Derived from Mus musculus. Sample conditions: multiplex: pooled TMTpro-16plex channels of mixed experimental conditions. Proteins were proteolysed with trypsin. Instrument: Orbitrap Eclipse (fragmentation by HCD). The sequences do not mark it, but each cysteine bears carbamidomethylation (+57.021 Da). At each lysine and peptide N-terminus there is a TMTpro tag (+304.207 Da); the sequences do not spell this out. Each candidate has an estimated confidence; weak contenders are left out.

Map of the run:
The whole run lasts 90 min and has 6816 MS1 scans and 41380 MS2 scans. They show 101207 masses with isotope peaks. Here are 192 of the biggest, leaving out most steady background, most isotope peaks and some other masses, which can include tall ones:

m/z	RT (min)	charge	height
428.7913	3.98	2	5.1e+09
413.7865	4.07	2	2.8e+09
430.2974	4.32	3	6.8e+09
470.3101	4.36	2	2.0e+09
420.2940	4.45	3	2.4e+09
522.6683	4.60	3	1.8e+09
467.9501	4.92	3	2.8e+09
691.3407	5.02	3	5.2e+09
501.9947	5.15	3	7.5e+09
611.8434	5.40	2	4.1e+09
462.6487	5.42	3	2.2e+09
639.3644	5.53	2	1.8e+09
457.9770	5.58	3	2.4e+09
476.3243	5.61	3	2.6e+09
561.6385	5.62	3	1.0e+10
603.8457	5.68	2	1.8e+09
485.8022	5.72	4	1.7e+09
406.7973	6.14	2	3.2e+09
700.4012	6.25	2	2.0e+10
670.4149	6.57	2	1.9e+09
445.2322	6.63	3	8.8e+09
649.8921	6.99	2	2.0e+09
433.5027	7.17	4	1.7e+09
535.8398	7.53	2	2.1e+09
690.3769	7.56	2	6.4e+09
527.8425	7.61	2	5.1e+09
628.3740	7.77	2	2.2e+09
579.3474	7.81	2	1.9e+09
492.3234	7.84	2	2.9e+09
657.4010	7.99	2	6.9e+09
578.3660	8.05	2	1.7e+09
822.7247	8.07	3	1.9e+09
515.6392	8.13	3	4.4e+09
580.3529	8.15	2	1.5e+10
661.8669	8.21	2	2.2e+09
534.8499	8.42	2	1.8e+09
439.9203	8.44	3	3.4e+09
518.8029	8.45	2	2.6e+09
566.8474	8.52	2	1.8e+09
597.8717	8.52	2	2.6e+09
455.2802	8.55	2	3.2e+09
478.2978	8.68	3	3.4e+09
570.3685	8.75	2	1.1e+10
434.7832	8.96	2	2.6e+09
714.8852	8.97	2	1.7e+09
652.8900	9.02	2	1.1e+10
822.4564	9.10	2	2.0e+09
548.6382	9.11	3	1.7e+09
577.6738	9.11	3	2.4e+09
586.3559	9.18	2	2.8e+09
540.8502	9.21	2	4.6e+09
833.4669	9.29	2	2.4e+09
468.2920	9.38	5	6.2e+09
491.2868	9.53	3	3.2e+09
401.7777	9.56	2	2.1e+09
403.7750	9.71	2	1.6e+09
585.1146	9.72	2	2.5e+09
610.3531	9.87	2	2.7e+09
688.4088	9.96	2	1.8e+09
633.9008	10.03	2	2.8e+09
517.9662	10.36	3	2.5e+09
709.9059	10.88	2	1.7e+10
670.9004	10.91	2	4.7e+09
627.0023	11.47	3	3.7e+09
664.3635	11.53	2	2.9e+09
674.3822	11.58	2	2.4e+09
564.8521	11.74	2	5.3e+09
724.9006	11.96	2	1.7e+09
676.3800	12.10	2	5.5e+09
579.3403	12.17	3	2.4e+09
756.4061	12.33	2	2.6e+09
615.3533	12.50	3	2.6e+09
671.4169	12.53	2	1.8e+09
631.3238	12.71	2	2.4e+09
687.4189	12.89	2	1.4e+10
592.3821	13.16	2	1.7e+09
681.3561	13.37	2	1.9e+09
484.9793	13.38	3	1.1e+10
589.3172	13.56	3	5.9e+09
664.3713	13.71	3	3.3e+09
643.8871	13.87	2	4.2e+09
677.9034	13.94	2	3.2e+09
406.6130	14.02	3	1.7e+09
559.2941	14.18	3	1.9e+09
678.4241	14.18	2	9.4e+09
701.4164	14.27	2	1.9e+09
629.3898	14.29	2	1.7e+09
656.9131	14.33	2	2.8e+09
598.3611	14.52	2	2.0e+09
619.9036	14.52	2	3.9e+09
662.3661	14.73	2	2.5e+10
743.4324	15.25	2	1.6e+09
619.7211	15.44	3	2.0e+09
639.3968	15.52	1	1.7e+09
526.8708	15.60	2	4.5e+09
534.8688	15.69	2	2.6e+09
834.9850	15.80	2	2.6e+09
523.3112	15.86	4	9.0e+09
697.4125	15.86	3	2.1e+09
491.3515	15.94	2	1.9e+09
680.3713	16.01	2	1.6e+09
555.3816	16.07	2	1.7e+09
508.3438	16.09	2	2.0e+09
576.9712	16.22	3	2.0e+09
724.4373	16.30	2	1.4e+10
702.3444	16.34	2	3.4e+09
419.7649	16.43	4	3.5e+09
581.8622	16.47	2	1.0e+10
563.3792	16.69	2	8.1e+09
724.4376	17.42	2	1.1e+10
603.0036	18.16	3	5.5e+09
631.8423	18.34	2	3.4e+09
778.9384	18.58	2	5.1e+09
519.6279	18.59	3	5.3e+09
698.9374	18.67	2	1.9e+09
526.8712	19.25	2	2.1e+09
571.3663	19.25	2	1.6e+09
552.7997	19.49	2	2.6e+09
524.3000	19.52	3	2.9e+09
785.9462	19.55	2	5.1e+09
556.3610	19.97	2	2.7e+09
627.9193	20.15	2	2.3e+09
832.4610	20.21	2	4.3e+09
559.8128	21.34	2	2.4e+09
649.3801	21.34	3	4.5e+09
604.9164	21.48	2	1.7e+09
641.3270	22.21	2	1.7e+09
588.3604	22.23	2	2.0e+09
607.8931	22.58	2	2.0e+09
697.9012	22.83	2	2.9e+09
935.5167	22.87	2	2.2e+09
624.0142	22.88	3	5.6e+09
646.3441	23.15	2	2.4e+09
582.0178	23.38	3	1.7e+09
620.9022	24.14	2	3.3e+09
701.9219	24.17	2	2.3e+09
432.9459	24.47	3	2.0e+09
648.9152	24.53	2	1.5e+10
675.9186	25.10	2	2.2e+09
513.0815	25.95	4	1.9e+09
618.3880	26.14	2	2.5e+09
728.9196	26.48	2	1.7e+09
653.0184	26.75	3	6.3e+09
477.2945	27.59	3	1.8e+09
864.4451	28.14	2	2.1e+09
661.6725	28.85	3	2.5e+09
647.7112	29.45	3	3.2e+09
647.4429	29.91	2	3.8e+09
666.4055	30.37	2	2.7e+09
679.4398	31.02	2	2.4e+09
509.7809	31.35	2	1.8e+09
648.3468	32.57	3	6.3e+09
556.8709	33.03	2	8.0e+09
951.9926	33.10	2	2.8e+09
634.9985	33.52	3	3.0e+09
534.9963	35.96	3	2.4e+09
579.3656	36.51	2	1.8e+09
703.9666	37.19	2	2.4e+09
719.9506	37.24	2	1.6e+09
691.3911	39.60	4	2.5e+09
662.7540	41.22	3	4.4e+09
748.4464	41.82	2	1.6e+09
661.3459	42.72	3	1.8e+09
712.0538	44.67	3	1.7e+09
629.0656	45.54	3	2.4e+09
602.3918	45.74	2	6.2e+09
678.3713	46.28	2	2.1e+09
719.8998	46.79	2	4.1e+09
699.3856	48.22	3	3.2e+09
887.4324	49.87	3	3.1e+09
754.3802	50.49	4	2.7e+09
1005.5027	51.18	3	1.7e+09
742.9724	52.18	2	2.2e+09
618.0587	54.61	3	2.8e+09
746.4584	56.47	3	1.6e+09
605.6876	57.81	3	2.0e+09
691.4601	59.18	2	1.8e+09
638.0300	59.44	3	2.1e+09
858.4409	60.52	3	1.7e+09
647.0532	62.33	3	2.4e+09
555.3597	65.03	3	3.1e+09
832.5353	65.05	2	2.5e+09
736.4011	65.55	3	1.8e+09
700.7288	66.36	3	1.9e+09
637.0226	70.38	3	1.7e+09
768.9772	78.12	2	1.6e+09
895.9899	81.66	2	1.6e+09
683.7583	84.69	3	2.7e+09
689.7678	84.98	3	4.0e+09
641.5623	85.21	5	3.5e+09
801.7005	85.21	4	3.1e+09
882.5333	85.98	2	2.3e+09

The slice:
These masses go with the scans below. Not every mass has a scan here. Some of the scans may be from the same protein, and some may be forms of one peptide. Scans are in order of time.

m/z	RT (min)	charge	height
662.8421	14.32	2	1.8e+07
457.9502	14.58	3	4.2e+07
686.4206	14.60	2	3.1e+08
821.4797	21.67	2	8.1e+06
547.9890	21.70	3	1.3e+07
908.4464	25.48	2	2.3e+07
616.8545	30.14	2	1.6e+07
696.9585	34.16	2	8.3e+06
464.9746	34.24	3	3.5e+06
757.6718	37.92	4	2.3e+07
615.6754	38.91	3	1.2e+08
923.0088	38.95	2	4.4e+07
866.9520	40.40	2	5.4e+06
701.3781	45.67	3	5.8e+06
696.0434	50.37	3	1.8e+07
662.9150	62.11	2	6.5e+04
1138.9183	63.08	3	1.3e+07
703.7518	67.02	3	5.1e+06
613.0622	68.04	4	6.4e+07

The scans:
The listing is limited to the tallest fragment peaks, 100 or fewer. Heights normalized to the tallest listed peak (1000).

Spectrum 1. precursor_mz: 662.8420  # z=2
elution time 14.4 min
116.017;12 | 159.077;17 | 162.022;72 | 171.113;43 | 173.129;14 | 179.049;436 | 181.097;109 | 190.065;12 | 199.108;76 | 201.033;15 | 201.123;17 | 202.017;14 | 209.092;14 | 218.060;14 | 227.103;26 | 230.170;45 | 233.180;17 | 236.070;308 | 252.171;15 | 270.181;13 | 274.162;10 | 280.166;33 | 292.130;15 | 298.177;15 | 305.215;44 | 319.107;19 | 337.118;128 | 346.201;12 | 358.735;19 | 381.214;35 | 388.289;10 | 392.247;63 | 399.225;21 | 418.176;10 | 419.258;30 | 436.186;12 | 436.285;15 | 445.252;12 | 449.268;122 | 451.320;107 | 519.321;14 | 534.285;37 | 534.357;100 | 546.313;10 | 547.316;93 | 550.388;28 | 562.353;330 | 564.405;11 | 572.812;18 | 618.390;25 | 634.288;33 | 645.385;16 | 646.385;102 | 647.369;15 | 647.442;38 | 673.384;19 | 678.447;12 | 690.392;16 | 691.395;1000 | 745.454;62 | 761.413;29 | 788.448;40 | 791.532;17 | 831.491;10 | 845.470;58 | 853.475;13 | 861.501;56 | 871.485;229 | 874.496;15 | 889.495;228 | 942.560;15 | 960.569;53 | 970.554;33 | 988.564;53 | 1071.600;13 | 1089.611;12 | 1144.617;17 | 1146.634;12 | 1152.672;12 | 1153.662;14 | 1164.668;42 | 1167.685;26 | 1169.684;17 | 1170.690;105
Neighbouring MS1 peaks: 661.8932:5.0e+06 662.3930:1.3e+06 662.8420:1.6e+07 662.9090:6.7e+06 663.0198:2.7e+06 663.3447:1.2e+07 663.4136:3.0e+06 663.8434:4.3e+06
Peptide call: SGLEPTVTGC (99%)
Source protein: Thioredoxin reductase 2, mitochondrial (Txnrd2, Q9JLT4)
Ion assignments: 159.077: internal-TG, 171.113: internal-GL, 173.129: internal-TV-CO, 179.049: y1, 181.097: internal-PT-H2O, 199.108: internal-PT, 201.123: internal-TV, 209.092: internal-EP-H2O, 218.060: y2-H2O, 227.103: internal-EP, 236.070: y2, 280.166: internal-PTV-H2O, 298.177: internal-PTV, 305.215: whole tag, 319.107: y3-H2O, 337.118: y3, 392.247: b1, 399.225: internal-PTVT, 418.176: y4-H2O, 436.186: y4, 449.268: b2, 534.357: a3, 562.353: b3, 634.288: y6, 673.384: b4-H2O, 691.395: b4, 788.448: b5, 861.501: a6, 871.485: b6-H2O, 889.495: b6, 960.569: a7, 970.554: b7-H2O, 988.564: b7, 1071.600: b8-H2O, 1089.611: b8, 1146.634: b9

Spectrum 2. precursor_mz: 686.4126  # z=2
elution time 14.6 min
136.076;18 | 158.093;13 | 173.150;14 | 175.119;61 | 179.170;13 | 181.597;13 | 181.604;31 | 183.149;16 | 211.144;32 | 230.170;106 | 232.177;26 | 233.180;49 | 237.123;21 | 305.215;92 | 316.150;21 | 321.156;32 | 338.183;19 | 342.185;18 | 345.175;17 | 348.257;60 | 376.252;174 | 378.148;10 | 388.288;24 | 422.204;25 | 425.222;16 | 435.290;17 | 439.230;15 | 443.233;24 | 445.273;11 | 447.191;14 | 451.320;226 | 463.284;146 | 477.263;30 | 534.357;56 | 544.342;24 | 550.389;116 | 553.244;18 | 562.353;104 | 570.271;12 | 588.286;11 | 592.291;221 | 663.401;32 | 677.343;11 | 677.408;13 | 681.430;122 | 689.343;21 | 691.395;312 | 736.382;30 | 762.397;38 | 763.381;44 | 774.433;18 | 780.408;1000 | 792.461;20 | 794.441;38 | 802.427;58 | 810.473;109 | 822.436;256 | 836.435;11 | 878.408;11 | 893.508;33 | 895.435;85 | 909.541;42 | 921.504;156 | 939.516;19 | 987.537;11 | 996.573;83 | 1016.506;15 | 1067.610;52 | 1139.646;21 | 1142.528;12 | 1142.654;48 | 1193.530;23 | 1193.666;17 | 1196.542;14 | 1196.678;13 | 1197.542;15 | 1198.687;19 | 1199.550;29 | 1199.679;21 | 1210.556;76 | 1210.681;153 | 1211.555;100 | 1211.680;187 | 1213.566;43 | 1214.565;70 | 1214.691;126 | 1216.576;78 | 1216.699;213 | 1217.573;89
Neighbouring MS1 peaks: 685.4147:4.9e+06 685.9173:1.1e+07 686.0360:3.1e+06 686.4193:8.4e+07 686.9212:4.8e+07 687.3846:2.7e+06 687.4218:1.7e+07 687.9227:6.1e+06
Peptide call: ASVEMVK (99%)
Source protein: Asparagine synthetase [glutamine-hydrolyzing] (Asns, Q61024)
Ion assignments: 305.215: whole tag, 316.150: internal-SVE, 348.257: a1, 376.252: b1, 435.290: a2, 445.273: b2-H2O, 447.191: internal-SVEM, 451.320: y1, 463.284: b2, 534.357: a3, 544.342: b3-H2O, 550.389: y2, 562.353: b3, 663.401: a4, 677.408: precursor-H2O++, 681.430: y3, 691.395: b4, 792.461: y4-H2O, 794.441: a5, 810.473: y4, 822.436: b5, 893.508: a6, 909.541: y5, 921.504: b6, 996.573: y6

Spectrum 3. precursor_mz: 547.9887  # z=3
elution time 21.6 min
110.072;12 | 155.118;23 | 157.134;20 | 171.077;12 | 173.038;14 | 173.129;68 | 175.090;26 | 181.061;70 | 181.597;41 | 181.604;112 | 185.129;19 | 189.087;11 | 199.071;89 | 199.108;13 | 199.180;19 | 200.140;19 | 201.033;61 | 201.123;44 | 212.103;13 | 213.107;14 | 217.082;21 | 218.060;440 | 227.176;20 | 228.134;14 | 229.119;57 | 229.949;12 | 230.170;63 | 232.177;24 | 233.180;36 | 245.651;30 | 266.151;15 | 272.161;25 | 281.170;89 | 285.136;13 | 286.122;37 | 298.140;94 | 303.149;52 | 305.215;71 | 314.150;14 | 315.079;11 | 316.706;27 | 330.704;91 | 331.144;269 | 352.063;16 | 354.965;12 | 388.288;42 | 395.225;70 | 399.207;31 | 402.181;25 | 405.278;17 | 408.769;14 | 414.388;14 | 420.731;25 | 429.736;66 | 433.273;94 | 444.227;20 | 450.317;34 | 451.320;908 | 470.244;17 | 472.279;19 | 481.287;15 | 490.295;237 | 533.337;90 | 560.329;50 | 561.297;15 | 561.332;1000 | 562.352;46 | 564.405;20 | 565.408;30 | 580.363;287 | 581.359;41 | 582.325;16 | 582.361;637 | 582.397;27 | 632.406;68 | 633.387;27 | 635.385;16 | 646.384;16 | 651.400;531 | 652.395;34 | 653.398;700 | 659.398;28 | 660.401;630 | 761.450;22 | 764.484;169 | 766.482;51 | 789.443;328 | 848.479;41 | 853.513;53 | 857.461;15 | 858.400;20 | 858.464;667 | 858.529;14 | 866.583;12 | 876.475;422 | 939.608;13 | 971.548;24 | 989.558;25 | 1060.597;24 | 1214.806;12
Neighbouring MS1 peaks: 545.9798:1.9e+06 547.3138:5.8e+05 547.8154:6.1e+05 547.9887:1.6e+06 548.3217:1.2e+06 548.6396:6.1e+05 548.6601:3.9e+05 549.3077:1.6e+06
Peptide call: QGAVESIAMK (99%)
Source protein: Structural maintenance of chromosomes protein 1A (Smc1a, Q9CU62)
Ion assignments: 157.134: internal-IA-CO, 173.129: internal-SI-CO, 185.129: internal-IA, 189.087: internal-ES-CO, 199.071: internal-ES-H2O, 201.123: internal-SI, 217.082: internal-ES, 228.134: internal-GAV, 229.119: internal-VE, 272.161: internal-SIA, 305.215: whole tag, 405.278: a1, 433.273: b1, 451.320: y1, 472.279: b2-H2O, 490.295: b2, 533.337: a3, 561.332: b3, 582.361: y2, 632.406: a4, 635.385: y3-H2O, 653.398: y3, 660.401: b4, 761.450: a5, 766.482: y4, 789.443: b5, 848.479: a6, 853.513: y5, 858.464: b6-H2O, 876.475: b6, 971.548: b7-H2O, 989.558: b7, 1060.597: b8

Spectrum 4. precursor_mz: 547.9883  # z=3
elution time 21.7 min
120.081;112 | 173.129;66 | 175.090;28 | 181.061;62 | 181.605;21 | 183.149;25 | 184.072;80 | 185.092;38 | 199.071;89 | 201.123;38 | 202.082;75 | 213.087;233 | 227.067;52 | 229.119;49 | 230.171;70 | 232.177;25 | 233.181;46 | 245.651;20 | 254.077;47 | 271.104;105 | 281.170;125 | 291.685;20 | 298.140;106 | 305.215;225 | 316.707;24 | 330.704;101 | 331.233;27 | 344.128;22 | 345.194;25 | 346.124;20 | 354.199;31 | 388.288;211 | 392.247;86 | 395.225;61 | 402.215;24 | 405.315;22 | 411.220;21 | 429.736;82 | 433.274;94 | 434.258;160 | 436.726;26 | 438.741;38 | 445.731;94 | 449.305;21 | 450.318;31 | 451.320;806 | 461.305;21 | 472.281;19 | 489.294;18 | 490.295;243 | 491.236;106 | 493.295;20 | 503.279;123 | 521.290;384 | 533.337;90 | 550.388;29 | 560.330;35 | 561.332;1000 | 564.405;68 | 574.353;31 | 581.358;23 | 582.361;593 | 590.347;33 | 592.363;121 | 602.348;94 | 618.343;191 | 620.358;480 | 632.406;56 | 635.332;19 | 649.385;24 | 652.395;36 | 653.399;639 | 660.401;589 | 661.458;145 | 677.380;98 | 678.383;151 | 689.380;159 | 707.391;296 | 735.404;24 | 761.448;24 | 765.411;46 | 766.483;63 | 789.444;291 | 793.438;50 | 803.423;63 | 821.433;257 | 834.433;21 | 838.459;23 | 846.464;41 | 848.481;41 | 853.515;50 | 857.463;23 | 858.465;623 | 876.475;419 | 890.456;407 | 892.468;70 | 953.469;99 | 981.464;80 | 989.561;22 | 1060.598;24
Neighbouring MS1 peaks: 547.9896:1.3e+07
Same precursor as scan 3 and at about the same time. The peaks in common include scan 3's b6, b7, b8, y1, y2, y3, y4 and y5.
Peptide call: QGAVESIAMK (99%)
Source protein: Structural maintenance of chromosomes protein 1A (Smc1a, Q9CU62)
Ion assignments: 173.129: internal-SI-CO, 201.123: internal-SI, 229.119: internal-VE, 291.685: y2++, 305.215: whole tag, 433.274: b1, 451.320: y1, 472.281: b2-H2O, 490.295: b2, 533.337: a3, 561.332: b3, 582.361: y2, 632.406: a4, 653.399: y3, 660.401: b4, 761.448: a5, 766.483: y4, 789.444: b5, 848.481: a6, 853.515: y5, 858.465: b6-H2O, 876.475: b6, 989.561: b7, 1060.598: b8

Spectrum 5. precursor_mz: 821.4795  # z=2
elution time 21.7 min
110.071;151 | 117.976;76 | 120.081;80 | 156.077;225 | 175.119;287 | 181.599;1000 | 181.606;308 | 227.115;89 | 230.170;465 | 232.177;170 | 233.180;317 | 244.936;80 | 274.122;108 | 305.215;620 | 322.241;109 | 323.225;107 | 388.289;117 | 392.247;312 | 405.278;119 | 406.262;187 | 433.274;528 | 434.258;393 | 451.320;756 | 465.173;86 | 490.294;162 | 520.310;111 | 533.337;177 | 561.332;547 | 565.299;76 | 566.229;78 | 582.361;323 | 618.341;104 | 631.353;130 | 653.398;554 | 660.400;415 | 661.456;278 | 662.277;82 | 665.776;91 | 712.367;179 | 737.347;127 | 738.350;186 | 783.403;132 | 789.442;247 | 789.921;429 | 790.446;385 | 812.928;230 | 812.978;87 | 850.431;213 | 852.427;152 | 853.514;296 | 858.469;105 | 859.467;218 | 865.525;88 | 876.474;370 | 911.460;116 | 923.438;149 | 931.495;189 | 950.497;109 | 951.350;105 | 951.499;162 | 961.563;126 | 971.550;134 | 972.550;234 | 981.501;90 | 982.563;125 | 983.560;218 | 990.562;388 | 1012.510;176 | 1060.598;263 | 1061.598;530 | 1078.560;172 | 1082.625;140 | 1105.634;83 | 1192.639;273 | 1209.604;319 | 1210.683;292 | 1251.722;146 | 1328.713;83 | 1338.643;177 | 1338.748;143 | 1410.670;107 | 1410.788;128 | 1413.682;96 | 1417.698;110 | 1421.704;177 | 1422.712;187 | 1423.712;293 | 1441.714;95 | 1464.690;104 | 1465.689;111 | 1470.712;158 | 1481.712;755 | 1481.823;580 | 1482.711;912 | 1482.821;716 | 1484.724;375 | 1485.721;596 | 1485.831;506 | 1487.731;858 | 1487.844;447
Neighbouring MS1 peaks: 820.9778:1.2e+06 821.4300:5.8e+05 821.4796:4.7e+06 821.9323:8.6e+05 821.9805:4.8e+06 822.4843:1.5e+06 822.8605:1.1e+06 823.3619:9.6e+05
The same neutral mass as scan 3, at another charge and at about the same time. Shared peaks include scan 3's b4, b5, b6, b8, y1, y2, y3 and y5.
Peptide call: QGAVESIAMK (99%)
Source protein: Structural maintenance of chromosomes protein 1A (Smc1a, Q9CU62)
Ion assignments: 305.215: whole tag, 405.278: a1, 433.274: b1, 451.320: y1, 490.294: b2, 533.337: a3, 561.332: b3, 582.361: y2, 653.398: y3, 660.400: b4, 789.442: b5, 853.514: y5, 858.469: b6-H2O, 876.474: b6, 971.550: b7-H2O, 982.563: y6, 1060.598: b8

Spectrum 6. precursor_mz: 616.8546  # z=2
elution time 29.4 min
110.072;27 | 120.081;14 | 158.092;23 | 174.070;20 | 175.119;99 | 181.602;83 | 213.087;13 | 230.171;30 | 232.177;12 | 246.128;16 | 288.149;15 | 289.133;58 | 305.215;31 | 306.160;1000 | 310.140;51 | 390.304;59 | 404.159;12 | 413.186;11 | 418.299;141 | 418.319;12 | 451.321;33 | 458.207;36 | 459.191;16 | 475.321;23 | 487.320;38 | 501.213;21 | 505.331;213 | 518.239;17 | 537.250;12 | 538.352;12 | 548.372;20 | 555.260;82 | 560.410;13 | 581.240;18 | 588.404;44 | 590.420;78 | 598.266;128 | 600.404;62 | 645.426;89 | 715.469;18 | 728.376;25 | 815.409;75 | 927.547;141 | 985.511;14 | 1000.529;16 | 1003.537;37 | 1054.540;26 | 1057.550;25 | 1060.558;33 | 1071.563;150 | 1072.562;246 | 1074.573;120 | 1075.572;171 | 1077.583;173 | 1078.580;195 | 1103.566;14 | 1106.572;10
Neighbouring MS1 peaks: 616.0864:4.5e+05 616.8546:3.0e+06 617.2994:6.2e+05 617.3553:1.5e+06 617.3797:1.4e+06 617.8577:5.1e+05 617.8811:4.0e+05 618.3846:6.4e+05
Peptide call: LSLPPDMR (98%)
Source protein: Asparagine synthetase [glutamine-hydrolyzing] (Asns, Q61024)
Ion assignments: 158.092: y1-NH3, 175.119: y1, 213.087: internal-PD, 288.149: y2-H2O, 289.133: y2-NH3, 305.215: whole tag, 306.160: y2, 310.140: internal-PPD, 390.304: a1, 404.159: y3-NH3, 418.299: b1, 487.320: b2-H2O, 501.213: y4-NH3, 505.331: b2, 518.239: y4, 590.420: a3, 598.266: y5-NH3, 600.404: b3-H2O, 715.469: b4, 728.376: y6, 815.409: y7, 927.547: b6

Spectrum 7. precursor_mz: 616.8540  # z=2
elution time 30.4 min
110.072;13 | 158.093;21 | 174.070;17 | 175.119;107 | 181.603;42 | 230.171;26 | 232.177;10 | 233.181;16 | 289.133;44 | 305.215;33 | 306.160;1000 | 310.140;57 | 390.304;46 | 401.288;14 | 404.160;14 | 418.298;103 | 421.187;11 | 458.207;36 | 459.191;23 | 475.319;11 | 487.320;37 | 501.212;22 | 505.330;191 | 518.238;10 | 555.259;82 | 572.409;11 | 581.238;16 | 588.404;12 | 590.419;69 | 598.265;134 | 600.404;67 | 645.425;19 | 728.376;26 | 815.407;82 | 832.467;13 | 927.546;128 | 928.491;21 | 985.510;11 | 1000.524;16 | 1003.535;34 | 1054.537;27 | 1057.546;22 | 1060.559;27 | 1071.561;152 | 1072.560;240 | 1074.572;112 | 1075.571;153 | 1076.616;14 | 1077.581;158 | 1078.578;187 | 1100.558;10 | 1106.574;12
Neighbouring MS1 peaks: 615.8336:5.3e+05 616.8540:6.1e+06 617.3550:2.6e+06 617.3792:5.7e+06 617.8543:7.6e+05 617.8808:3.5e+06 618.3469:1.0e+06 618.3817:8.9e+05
The same precursor as scan 6. The peaks in common include that scan's b1, b2, b6, y1, y2, y4, y6 and y7.
Peptide call: LSLPPDMR (99%)
Source protein: Asparagine synthetase [glutamine-hydrolyzing] (Asns, Q61024)
Ion assignments: 158.093: y1-NH3, 175.119: y1, 289.133: y2-NH3, 305.215: whole tag, 306.160: y2, 310.140: internal-PPD, 390.304: a1, 404.160: y3-NH3, 418.298: b1, 421.187: y3, 487.320: b2-H2O, 501.212: y4-NH3, 505.330: b2, 518.238: y4, 590.419: a3, 598.265: y5-NH3, 600.404: b3-H2O, 728.376: y6, 815.407: y7, 927.546: b6

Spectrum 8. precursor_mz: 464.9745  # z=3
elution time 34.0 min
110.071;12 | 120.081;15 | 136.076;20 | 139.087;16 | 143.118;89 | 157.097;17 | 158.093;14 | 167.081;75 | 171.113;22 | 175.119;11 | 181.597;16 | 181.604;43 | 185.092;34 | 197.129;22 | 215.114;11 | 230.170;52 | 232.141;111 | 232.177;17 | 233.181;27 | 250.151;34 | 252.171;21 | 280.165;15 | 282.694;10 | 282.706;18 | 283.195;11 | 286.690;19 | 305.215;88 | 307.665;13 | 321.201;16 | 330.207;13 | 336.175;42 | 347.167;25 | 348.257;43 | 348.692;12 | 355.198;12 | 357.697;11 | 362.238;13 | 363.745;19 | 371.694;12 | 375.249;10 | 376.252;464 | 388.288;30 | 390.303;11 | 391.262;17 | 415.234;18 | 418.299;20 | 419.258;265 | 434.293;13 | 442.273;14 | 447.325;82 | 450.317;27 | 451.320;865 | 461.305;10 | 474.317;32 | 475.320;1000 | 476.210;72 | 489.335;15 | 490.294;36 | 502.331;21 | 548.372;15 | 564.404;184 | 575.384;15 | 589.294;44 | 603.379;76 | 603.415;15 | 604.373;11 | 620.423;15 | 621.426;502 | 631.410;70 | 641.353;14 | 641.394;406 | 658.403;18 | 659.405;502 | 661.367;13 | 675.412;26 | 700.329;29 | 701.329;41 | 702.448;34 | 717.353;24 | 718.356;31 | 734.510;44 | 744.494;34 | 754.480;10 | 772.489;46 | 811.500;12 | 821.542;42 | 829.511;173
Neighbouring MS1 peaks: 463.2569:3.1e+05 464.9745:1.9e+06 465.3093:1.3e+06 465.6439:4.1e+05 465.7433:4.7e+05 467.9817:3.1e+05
Peptide call: GIPSLGIK (99%)
Source protein: UBX domain-containing protein 8 (Ubxn8, Q9QZ49)
Ion assignments: 143.118: internal-LG-CO, 157.097: internal-PS-CO, 167.081: internal-PS-H2O, 171.113: internal-LG, 185.092: internal-PS, 282.706: y2++, 305.215: whole tag, 355.198: internal-PSLG, 362.238: b1, 434.293: y1-NH3, 447.325: a2, 451.320: y1, 475.320: b2, 564.404: y2, 603.415: y3-H2O, 621.426: y3, 631.410: a4, 641.394: b4-H2O, 659.405: b4, 734.510: y4, 744.494: a5, 754.480: b5-H2O, 772.489: b5, 811.500: b6-H2O, 821.542: y5, 829.511: b6

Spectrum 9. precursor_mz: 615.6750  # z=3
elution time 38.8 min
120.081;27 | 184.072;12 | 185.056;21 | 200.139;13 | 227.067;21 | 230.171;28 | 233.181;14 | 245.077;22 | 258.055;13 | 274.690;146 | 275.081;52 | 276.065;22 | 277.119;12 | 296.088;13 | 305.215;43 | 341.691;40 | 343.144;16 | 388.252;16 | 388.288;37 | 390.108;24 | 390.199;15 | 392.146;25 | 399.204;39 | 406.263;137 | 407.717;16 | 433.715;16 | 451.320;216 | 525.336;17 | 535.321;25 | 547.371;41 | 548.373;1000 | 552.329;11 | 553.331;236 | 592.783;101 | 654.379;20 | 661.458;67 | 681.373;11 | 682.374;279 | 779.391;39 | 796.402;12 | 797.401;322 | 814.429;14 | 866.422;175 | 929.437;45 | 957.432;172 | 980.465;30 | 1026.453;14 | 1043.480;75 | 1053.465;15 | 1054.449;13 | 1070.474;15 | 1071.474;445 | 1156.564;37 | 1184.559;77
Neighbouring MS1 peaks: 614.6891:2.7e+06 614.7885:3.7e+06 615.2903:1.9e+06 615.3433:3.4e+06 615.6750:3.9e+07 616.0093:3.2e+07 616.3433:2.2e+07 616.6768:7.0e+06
Peptide call: TFEDCNLLPK (99%)
Source protein: Asparagine synthetase [glutamine-hydrolyzing] (Asns, Q61024)
Ion assignments: 120.081: immonium F, 227.067: internal-ED-H2O, 245.077: internal-ED, 274.690: y2++, 275.081: internal-CN, 276.065: internal-DC, 277.119: internal-FE, 305.215: whole tag, 390.108: internal-DCN, 392.146: internal-FED, 406.263: b1, 451.320: y1, 525.336: a2, 535.321: b2-H2O, 548.373: y2, 553.331: b2, 654.379: a3, 661.458: y3, 682.374: b3, 779.391: b4-H2O, 797.401: b4, 929.437: a5, 957.432: b5, 1043.480: a6, 1053.465: b6-H2O, 1054.449: b6-NH3, 1071.474: b6, 1156.564: a7, 1184.559: b7

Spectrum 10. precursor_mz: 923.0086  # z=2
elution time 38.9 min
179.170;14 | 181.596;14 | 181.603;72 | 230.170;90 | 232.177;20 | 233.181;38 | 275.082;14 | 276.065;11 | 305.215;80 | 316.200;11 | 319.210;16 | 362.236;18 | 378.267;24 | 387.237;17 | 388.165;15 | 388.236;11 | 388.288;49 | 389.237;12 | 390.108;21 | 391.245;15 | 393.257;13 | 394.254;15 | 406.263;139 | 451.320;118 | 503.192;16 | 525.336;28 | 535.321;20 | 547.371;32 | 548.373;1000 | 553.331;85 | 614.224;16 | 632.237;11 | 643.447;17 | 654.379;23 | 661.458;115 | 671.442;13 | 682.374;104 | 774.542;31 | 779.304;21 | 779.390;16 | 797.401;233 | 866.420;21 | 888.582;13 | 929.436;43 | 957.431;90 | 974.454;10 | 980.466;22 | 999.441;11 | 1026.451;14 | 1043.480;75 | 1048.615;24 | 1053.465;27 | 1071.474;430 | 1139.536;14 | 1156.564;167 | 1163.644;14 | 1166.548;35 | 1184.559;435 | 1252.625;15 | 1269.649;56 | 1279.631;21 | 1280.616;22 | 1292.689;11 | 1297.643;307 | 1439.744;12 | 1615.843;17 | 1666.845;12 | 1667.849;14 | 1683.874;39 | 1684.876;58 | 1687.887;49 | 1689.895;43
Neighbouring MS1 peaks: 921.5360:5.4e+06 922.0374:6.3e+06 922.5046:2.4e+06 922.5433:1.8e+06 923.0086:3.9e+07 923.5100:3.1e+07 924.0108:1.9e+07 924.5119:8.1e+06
Same neutral mass as scan 9, at another charge and at about the same time. Shared peaks include that scan's b3, b4, b5, b6, b7, y1, y2 and y3.
Peptide call: TFEDCNLLPK (99%)
Source protein: Asparagine synthetase [glutamine-hydrolyzing] (Asns, Q61024)
Ion assignments: 275.082: internal-CN, 276.065: internal-DC, 305.215: whole tag, 378.267: a1, 388.165: internal-CNL, 390.108: internal-DCN, 406.263: b1, 451.320: y1, 503.192: internal-DCNL, 525.336: a2, 535.321: b2-H2O, 548.373: y2, 553.331: b2, 643.447: y3-H2O, 654.379: a3, 661.458: y3, 682.374: b3, 774.542: y4, 779.390: b4-H2O, 797.401: b4, 888.582: y5, 929.436: a5, 957.431: b5, 1043.480: a6, 1048.615: y6, 1053.465: b6-H2O, 1071.474: b6, 1156.564: a7, 1163.644: y7, 1166.548: b7-H2O, 1184.559: b7, 1269.649: a8, 1279.631: b8-H2O, 1280.616: b8-NH3, 1292.689: y8, 1297.643: b8, 1439.744: y9

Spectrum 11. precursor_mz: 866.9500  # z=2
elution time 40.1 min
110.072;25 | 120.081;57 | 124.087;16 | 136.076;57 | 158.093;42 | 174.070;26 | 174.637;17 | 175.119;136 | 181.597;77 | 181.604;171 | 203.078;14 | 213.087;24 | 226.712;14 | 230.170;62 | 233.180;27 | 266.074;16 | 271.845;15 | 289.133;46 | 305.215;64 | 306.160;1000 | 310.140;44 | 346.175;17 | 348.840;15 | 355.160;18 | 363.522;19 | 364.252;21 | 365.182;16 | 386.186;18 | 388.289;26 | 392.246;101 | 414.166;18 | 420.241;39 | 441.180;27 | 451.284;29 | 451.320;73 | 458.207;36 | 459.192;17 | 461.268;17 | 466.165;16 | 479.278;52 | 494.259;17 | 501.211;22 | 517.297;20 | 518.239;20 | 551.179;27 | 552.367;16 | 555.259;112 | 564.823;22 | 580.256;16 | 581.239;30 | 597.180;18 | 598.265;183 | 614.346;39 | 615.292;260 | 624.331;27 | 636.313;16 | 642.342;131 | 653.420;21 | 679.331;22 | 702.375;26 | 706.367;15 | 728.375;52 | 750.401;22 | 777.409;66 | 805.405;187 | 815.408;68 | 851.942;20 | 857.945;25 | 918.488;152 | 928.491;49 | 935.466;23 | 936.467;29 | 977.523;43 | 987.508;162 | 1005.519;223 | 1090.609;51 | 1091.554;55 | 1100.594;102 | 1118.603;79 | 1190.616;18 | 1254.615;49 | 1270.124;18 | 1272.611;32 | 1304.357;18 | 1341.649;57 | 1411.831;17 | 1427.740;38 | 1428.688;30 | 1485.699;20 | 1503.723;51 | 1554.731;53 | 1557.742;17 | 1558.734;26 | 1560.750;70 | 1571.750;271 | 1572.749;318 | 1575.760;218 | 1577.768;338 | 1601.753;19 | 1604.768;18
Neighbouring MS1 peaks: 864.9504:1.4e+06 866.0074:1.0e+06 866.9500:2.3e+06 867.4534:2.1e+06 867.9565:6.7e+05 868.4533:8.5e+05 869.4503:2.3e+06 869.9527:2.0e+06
Relative to scan 6, this peptide measures about 500.19 Da heavier. The peaks in common include scan 6's y1, y2, y4, y6 and y7. Moved by the same mass: scan 6's b1 to 918.488 (b5 here), b2 to 1005.519 (b6 here), b6 to 1427.740 (b10 here).
Peptide call: SSYYLSLPPDMR (99%)
Source protein: Asparagine synthetase [glutamine-hydrolyzing] (Asns, Q61024)
Ion assignments: 136.076: immonium Y, 158.093: y1-NH3, 175.119: y1, 213.087: internal-PD, 289.133: y2-NH3, 305.215: whole tag, 306.160: y2, 310.140: internal-PPD, 364.252: a1, 392.246: b1, 414.166: internal-SYY, 441.180: internal-PPDM, 451.284: a2, 461.268: b2-H2O, 479.278: b2, 501.211: y4-NH3, 518.239: y4, 598.265: y5-NH3, 614.346: a3, 615.292: y5, 624.331: b3-H2O, 642.342: b3, 728.375: y6, 777.409: a4, 805.405: b4, 815.408: y7, 857.945: precursor-H2O++, 918.488: b5, 928.491: y8, 977.523: a6, 987.508: b6-H2O, 1005.519: b6, 1090.609: a7, 1091.554: y9, 1100.594: b7-H2O, 1118.603: b7, 1254.615: y10, 1341.649: y11, 1427.740: b10

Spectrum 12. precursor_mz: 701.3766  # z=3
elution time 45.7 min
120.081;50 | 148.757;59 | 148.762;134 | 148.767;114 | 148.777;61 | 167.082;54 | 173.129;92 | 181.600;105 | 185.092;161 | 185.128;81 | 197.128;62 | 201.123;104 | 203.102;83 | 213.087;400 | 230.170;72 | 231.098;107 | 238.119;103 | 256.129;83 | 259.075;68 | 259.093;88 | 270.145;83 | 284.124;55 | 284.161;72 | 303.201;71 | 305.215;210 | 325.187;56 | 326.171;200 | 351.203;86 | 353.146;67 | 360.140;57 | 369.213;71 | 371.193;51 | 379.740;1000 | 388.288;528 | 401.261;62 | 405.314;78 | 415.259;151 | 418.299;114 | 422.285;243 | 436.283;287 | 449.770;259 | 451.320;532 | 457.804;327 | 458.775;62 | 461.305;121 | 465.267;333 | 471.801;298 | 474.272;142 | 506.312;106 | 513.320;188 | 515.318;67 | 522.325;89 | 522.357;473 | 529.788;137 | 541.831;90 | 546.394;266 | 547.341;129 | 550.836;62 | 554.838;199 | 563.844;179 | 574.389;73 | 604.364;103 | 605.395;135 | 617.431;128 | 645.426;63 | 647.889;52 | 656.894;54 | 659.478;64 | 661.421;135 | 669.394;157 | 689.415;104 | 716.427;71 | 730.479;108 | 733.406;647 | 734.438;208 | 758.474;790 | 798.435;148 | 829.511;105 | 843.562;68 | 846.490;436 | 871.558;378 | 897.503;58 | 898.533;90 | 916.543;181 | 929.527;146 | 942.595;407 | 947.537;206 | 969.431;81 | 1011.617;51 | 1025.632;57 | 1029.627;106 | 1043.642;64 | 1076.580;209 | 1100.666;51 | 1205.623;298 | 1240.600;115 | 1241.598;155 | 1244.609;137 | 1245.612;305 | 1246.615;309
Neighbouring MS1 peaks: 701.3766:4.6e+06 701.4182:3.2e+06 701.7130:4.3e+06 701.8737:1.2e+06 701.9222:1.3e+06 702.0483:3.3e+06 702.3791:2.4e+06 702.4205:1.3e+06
Peptide call: LEGELTEEVEM[Oxidation]AK (99%)
Source protein: Structural maintenance of chromosomes protein 1A (Smc1a, Q9CU62)
Ion assignments: 305.215: whole tag, 360.140: internal-TEE, 418.299: b1, 451.320: y1, 522.357: y2, 547.341: b2, 604.364: b3, 605.395: y3-CH4SO, 669.394: y3, 733.406: b4, 734.438: y4-CH4SO, 798.435: y4, 846.490: b5, 897.503: y5, 929.527: b6-H2O, 947.537: b6, 1076.580: b7, 1205.623: b8

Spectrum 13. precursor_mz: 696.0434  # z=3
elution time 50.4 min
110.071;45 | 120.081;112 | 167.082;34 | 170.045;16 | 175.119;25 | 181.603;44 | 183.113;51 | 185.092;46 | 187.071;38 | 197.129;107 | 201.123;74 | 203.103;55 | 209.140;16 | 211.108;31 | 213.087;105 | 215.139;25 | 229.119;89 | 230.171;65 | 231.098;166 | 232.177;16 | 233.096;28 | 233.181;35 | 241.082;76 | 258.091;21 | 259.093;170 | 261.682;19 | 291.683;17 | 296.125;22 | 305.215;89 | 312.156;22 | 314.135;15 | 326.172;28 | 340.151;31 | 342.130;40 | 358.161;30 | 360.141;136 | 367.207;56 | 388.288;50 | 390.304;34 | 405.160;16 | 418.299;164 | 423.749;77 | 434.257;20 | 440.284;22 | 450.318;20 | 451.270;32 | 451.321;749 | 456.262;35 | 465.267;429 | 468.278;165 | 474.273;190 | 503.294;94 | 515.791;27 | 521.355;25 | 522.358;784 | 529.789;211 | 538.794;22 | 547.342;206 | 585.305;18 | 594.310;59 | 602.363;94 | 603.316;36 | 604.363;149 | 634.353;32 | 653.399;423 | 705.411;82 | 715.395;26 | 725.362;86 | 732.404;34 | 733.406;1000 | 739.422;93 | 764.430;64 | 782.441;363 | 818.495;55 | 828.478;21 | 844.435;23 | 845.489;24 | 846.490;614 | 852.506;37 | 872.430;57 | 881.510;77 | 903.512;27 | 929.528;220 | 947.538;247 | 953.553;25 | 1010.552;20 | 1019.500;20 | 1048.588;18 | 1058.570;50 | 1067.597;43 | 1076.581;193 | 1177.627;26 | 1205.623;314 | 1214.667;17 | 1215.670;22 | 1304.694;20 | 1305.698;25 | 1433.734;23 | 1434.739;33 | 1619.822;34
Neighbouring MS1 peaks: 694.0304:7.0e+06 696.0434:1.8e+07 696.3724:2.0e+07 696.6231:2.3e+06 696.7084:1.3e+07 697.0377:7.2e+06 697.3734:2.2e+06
Compared with scan 12, this peptide measures about 16.00 Da lighter. Recurring here: that scan's b3, b4, b5, b6, b7, b8, y1 and y2. Moved by the same mass: that scan's y3 to 653.399, y4 to 782.441, y5 to 881.510.
Peptide call: LEGELTEEVEMAK (90%)
Source protein: Structural maintenance of chromosomes protein 1A (Smc1a, Q9CU62)
Ion assignments: 187.071: internal-EG, 197.129: internal-LT-H2O, 201.123: internal-EV-CO, 203.103: internal-TE-CO, 211.108: internal-EV-H2O, 213.087: internal-TE-H2O, 215.139: internal-LT, 229.119: internal-EV, 231.098: internal-TE, 241.082: internal-EE-H2O, 259.093: internal-EE, 261.682: y2++, 305.215: whole tag, 340.151: internal-EEV-H2O, 342.130: internal-TEE-H2O, 358.161: internal-EEV, 360.141: internal-TEE, 390.304: a1, 418.299: b1, 451.321: y1, 522.358: y2, 547.342: b2, 604.363: b3, 653.399: y3, 705.411: a4, 715.395: b4-H2O, 733.406: b4, 764.430: y4-H2O, 782.441: y4, 818.495: a5, 828.478: b5-H2O, 846.490: b5, 881.510: y5, 929.528: b6-H2O, 947.538: b6, 1010.552: y6, 1048.588: a7, 1058.570: b7-H2O, 1076.581: b7, 1177.627: a8, 1205.623: b8, 1304.694: b9, 1305.698: b9 isotope, 1433.734: b10, 1434.739: b10 isotope
Further peaks fit a co-eluting peptide: YPCFFNTLHVGGTIR, charge 3, m/z 696.04; its peaks: 175.119: y1, 503.294: y5, 602.363: y6, 725.362: b3, 739.422: y7, 852.506: y8, 872.430: b4, 953.553: y9, 1019.500: b5, 1067.597: y10, 1214.667: y11

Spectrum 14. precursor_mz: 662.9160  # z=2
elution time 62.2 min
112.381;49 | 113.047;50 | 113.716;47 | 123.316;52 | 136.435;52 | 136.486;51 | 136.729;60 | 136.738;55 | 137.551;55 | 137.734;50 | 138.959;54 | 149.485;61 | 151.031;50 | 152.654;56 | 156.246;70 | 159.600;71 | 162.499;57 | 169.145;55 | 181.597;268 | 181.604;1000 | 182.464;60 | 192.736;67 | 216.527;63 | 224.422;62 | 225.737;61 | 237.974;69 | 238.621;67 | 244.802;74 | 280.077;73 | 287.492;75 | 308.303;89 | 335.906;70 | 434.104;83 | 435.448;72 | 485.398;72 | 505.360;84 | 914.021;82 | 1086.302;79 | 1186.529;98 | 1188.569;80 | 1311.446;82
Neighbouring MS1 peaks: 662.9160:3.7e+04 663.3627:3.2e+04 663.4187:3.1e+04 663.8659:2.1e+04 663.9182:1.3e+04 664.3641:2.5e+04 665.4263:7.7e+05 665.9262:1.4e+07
Peptide call: unknown

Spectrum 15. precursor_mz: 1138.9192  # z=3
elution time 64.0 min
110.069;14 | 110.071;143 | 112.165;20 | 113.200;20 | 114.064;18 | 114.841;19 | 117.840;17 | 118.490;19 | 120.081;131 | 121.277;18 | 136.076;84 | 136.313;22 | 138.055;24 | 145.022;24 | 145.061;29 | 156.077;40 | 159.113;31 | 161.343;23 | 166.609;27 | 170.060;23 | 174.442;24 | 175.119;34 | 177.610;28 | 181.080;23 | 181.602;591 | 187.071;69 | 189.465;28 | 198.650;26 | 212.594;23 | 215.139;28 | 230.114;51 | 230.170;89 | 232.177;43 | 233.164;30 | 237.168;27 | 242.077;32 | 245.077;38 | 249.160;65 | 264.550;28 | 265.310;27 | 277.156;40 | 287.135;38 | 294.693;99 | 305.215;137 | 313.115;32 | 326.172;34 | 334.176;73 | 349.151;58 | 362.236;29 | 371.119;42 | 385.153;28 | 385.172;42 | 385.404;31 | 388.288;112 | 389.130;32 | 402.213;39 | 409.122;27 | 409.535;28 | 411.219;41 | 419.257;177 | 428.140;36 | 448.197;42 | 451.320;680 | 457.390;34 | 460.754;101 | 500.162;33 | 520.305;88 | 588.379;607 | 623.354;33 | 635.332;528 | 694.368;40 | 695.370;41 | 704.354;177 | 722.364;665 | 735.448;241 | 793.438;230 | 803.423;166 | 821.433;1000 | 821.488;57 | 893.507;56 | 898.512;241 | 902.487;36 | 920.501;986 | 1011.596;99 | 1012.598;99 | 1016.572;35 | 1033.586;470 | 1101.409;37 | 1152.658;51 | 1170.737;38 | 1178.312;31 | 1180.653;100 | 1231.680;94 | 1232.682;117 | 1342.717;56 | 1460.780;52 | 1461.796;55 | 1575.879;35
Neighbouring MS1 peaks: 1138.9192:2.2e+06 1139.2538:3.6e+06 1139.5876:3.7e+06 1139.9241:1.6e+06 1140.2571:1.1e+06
Peptide call: NTDSVVIFSGEGSDELTQGYIYFHK (99%)
Source protein: Asparagine synthetase [glutamine-hydrolyzing] (Asns, Q61024)
Ion assignments: 110.071: immonium H, 120.081: immonium F, 136.076: immonium Y, 145.061: internal-SG, 187.071: internal-GE, 215.139: internal-LT, 230.114: internal-TQ, 245.077: internal-DE, 249.160: internal-YI-CO, 277.156: internal-YI, 287.135: internal-TQG, 294.693: y2++, 305.215: whole tag, 334.176: internal-GYI, 349.151: internal-QGY, 389.130: internal-EGSD, 419.257: b1, 448.197: internal-YFH, 451.320: y1, 520.305: b2, 588.379: y2, 635.332: b3, 694.368: a4, 704.354: b4-H2O, 722.364: b4, 735.448: y3, 793.438: a5, 803.423: b5-H2O, 821.433: b5, 898.512: y4, 902.487: b6-H2O, 920.501: b6, 1011.596: y5, 1012.598: y5 isotope, 1033.586: b7, 1152.658: a8, 1180.653: b8, 1231.680: y7, 1232.682: y7 isotope, 1342.717: y8-NH3, 1460.780: y9

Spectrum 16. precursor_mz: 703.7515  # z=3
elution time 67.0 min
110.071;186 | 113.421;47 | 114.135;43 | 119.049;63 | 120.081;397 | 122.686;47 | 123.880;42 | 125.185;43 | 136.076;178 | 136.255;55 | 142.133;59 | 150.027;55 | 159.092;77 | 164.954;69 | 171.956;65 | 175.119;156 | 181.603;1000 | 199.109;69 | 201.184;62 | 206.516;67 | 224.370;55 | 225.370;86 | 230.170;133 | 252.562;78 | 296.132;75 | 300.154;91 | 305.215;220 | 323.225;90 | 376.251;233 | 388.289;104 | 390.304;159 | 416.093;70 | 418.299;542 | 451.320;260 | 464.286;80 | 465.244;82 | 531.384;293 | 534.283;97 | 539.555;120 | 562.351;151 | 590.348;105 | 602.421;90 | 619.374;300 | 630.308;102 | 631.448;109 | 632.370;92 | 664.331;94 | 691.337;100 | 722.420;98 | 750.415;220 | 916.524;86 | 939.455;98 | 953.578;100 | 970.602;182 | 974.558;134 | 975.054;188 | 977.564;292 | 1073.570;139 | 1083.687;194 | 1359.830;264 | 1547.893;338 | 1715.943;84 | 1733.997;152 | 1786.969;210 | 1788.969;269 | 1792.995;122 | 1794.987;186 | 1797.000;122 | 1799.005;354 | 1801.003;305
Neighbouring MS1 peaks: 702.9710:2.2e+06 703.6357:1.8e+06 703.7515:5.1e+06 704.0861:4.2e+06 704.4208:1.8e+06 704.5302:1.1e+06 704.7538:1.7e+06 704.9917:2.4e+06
Peptide call: ASVGMYLISKYIR (90%)
Source protein: Asparagine synthetase [glutamine-hydrolyzing] (Asns, Q61024)
Ion assignments: 136.076: immonium Y, 175.119: y1, 305.215: whole tag, 376.251: b1, 562.351: b3, 619.374: b4, 722.420: a5, 750.415: b5, 953.578: y5-NH3, 970.602: y5, 1083.687: y6, 1359.830: y8, 1547.893: y10, 1733.997: y12

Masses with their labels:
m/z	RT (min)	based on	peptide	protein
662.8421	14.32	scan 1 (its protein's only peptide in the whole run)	SGLEPTVTGC	Txnrd2 (rests on one peptide)
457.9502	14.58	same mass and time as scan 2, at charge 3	ASVEMVK	Asns
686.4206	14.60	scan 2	ASVEMVK	Asns
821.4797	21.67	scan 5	QGAVESIAMK	Smc1a
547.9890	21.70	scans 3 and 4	QGAVESIAMK	Smc1a
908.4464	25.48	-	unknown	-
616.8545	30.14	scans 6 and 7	LSLPPDMR	Asns
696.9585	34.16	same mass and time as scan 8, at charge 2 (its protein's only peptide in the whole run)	GIPSLGIK	Ubxn8 (rests on one peptide)
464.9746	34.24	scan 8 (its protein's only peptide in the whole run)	GIPSLGIK	Ubxn8 (rests on one peptide)
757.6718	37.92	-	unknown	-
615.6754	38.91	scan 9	TFEDCNLLPK	Asns
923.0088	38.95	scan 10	TFEDCNLLPK	Asns
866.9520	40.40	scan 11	SSYYLSLPPDMR	Asns
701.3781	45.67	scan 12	LEGELTEEVEM[Oxidation]AK	Smc1a
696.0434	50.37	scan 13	LEGELTEEVEMAK	Smc1a
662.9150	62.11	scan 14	unknown	-
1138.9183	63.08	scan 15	NTDSVVIFSGEGSDELTQGYIYFHK	Asns
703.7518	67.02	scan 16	ASVGMYLISKYIR	Asns
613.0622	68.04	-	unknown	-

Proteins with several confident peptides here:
- Scans 2, 6, 7, 9, 10, 11, 15 and 16: 6 peptides of Asparagine synthetase [glutamine-hydrolyzing] (Asns, Q61024). These scans cover residues 197-203, 341-353, 355-379, 426-437 and 451-460 of its 561 residues.
- Scans 3, 4, 5, 12 and 13: 2 peptides of Structural maintenance of chromosomes protein 1A (Smc1a, Q9CU62). These scans cover residues 137-146 and 455-467 of its 1233 residues.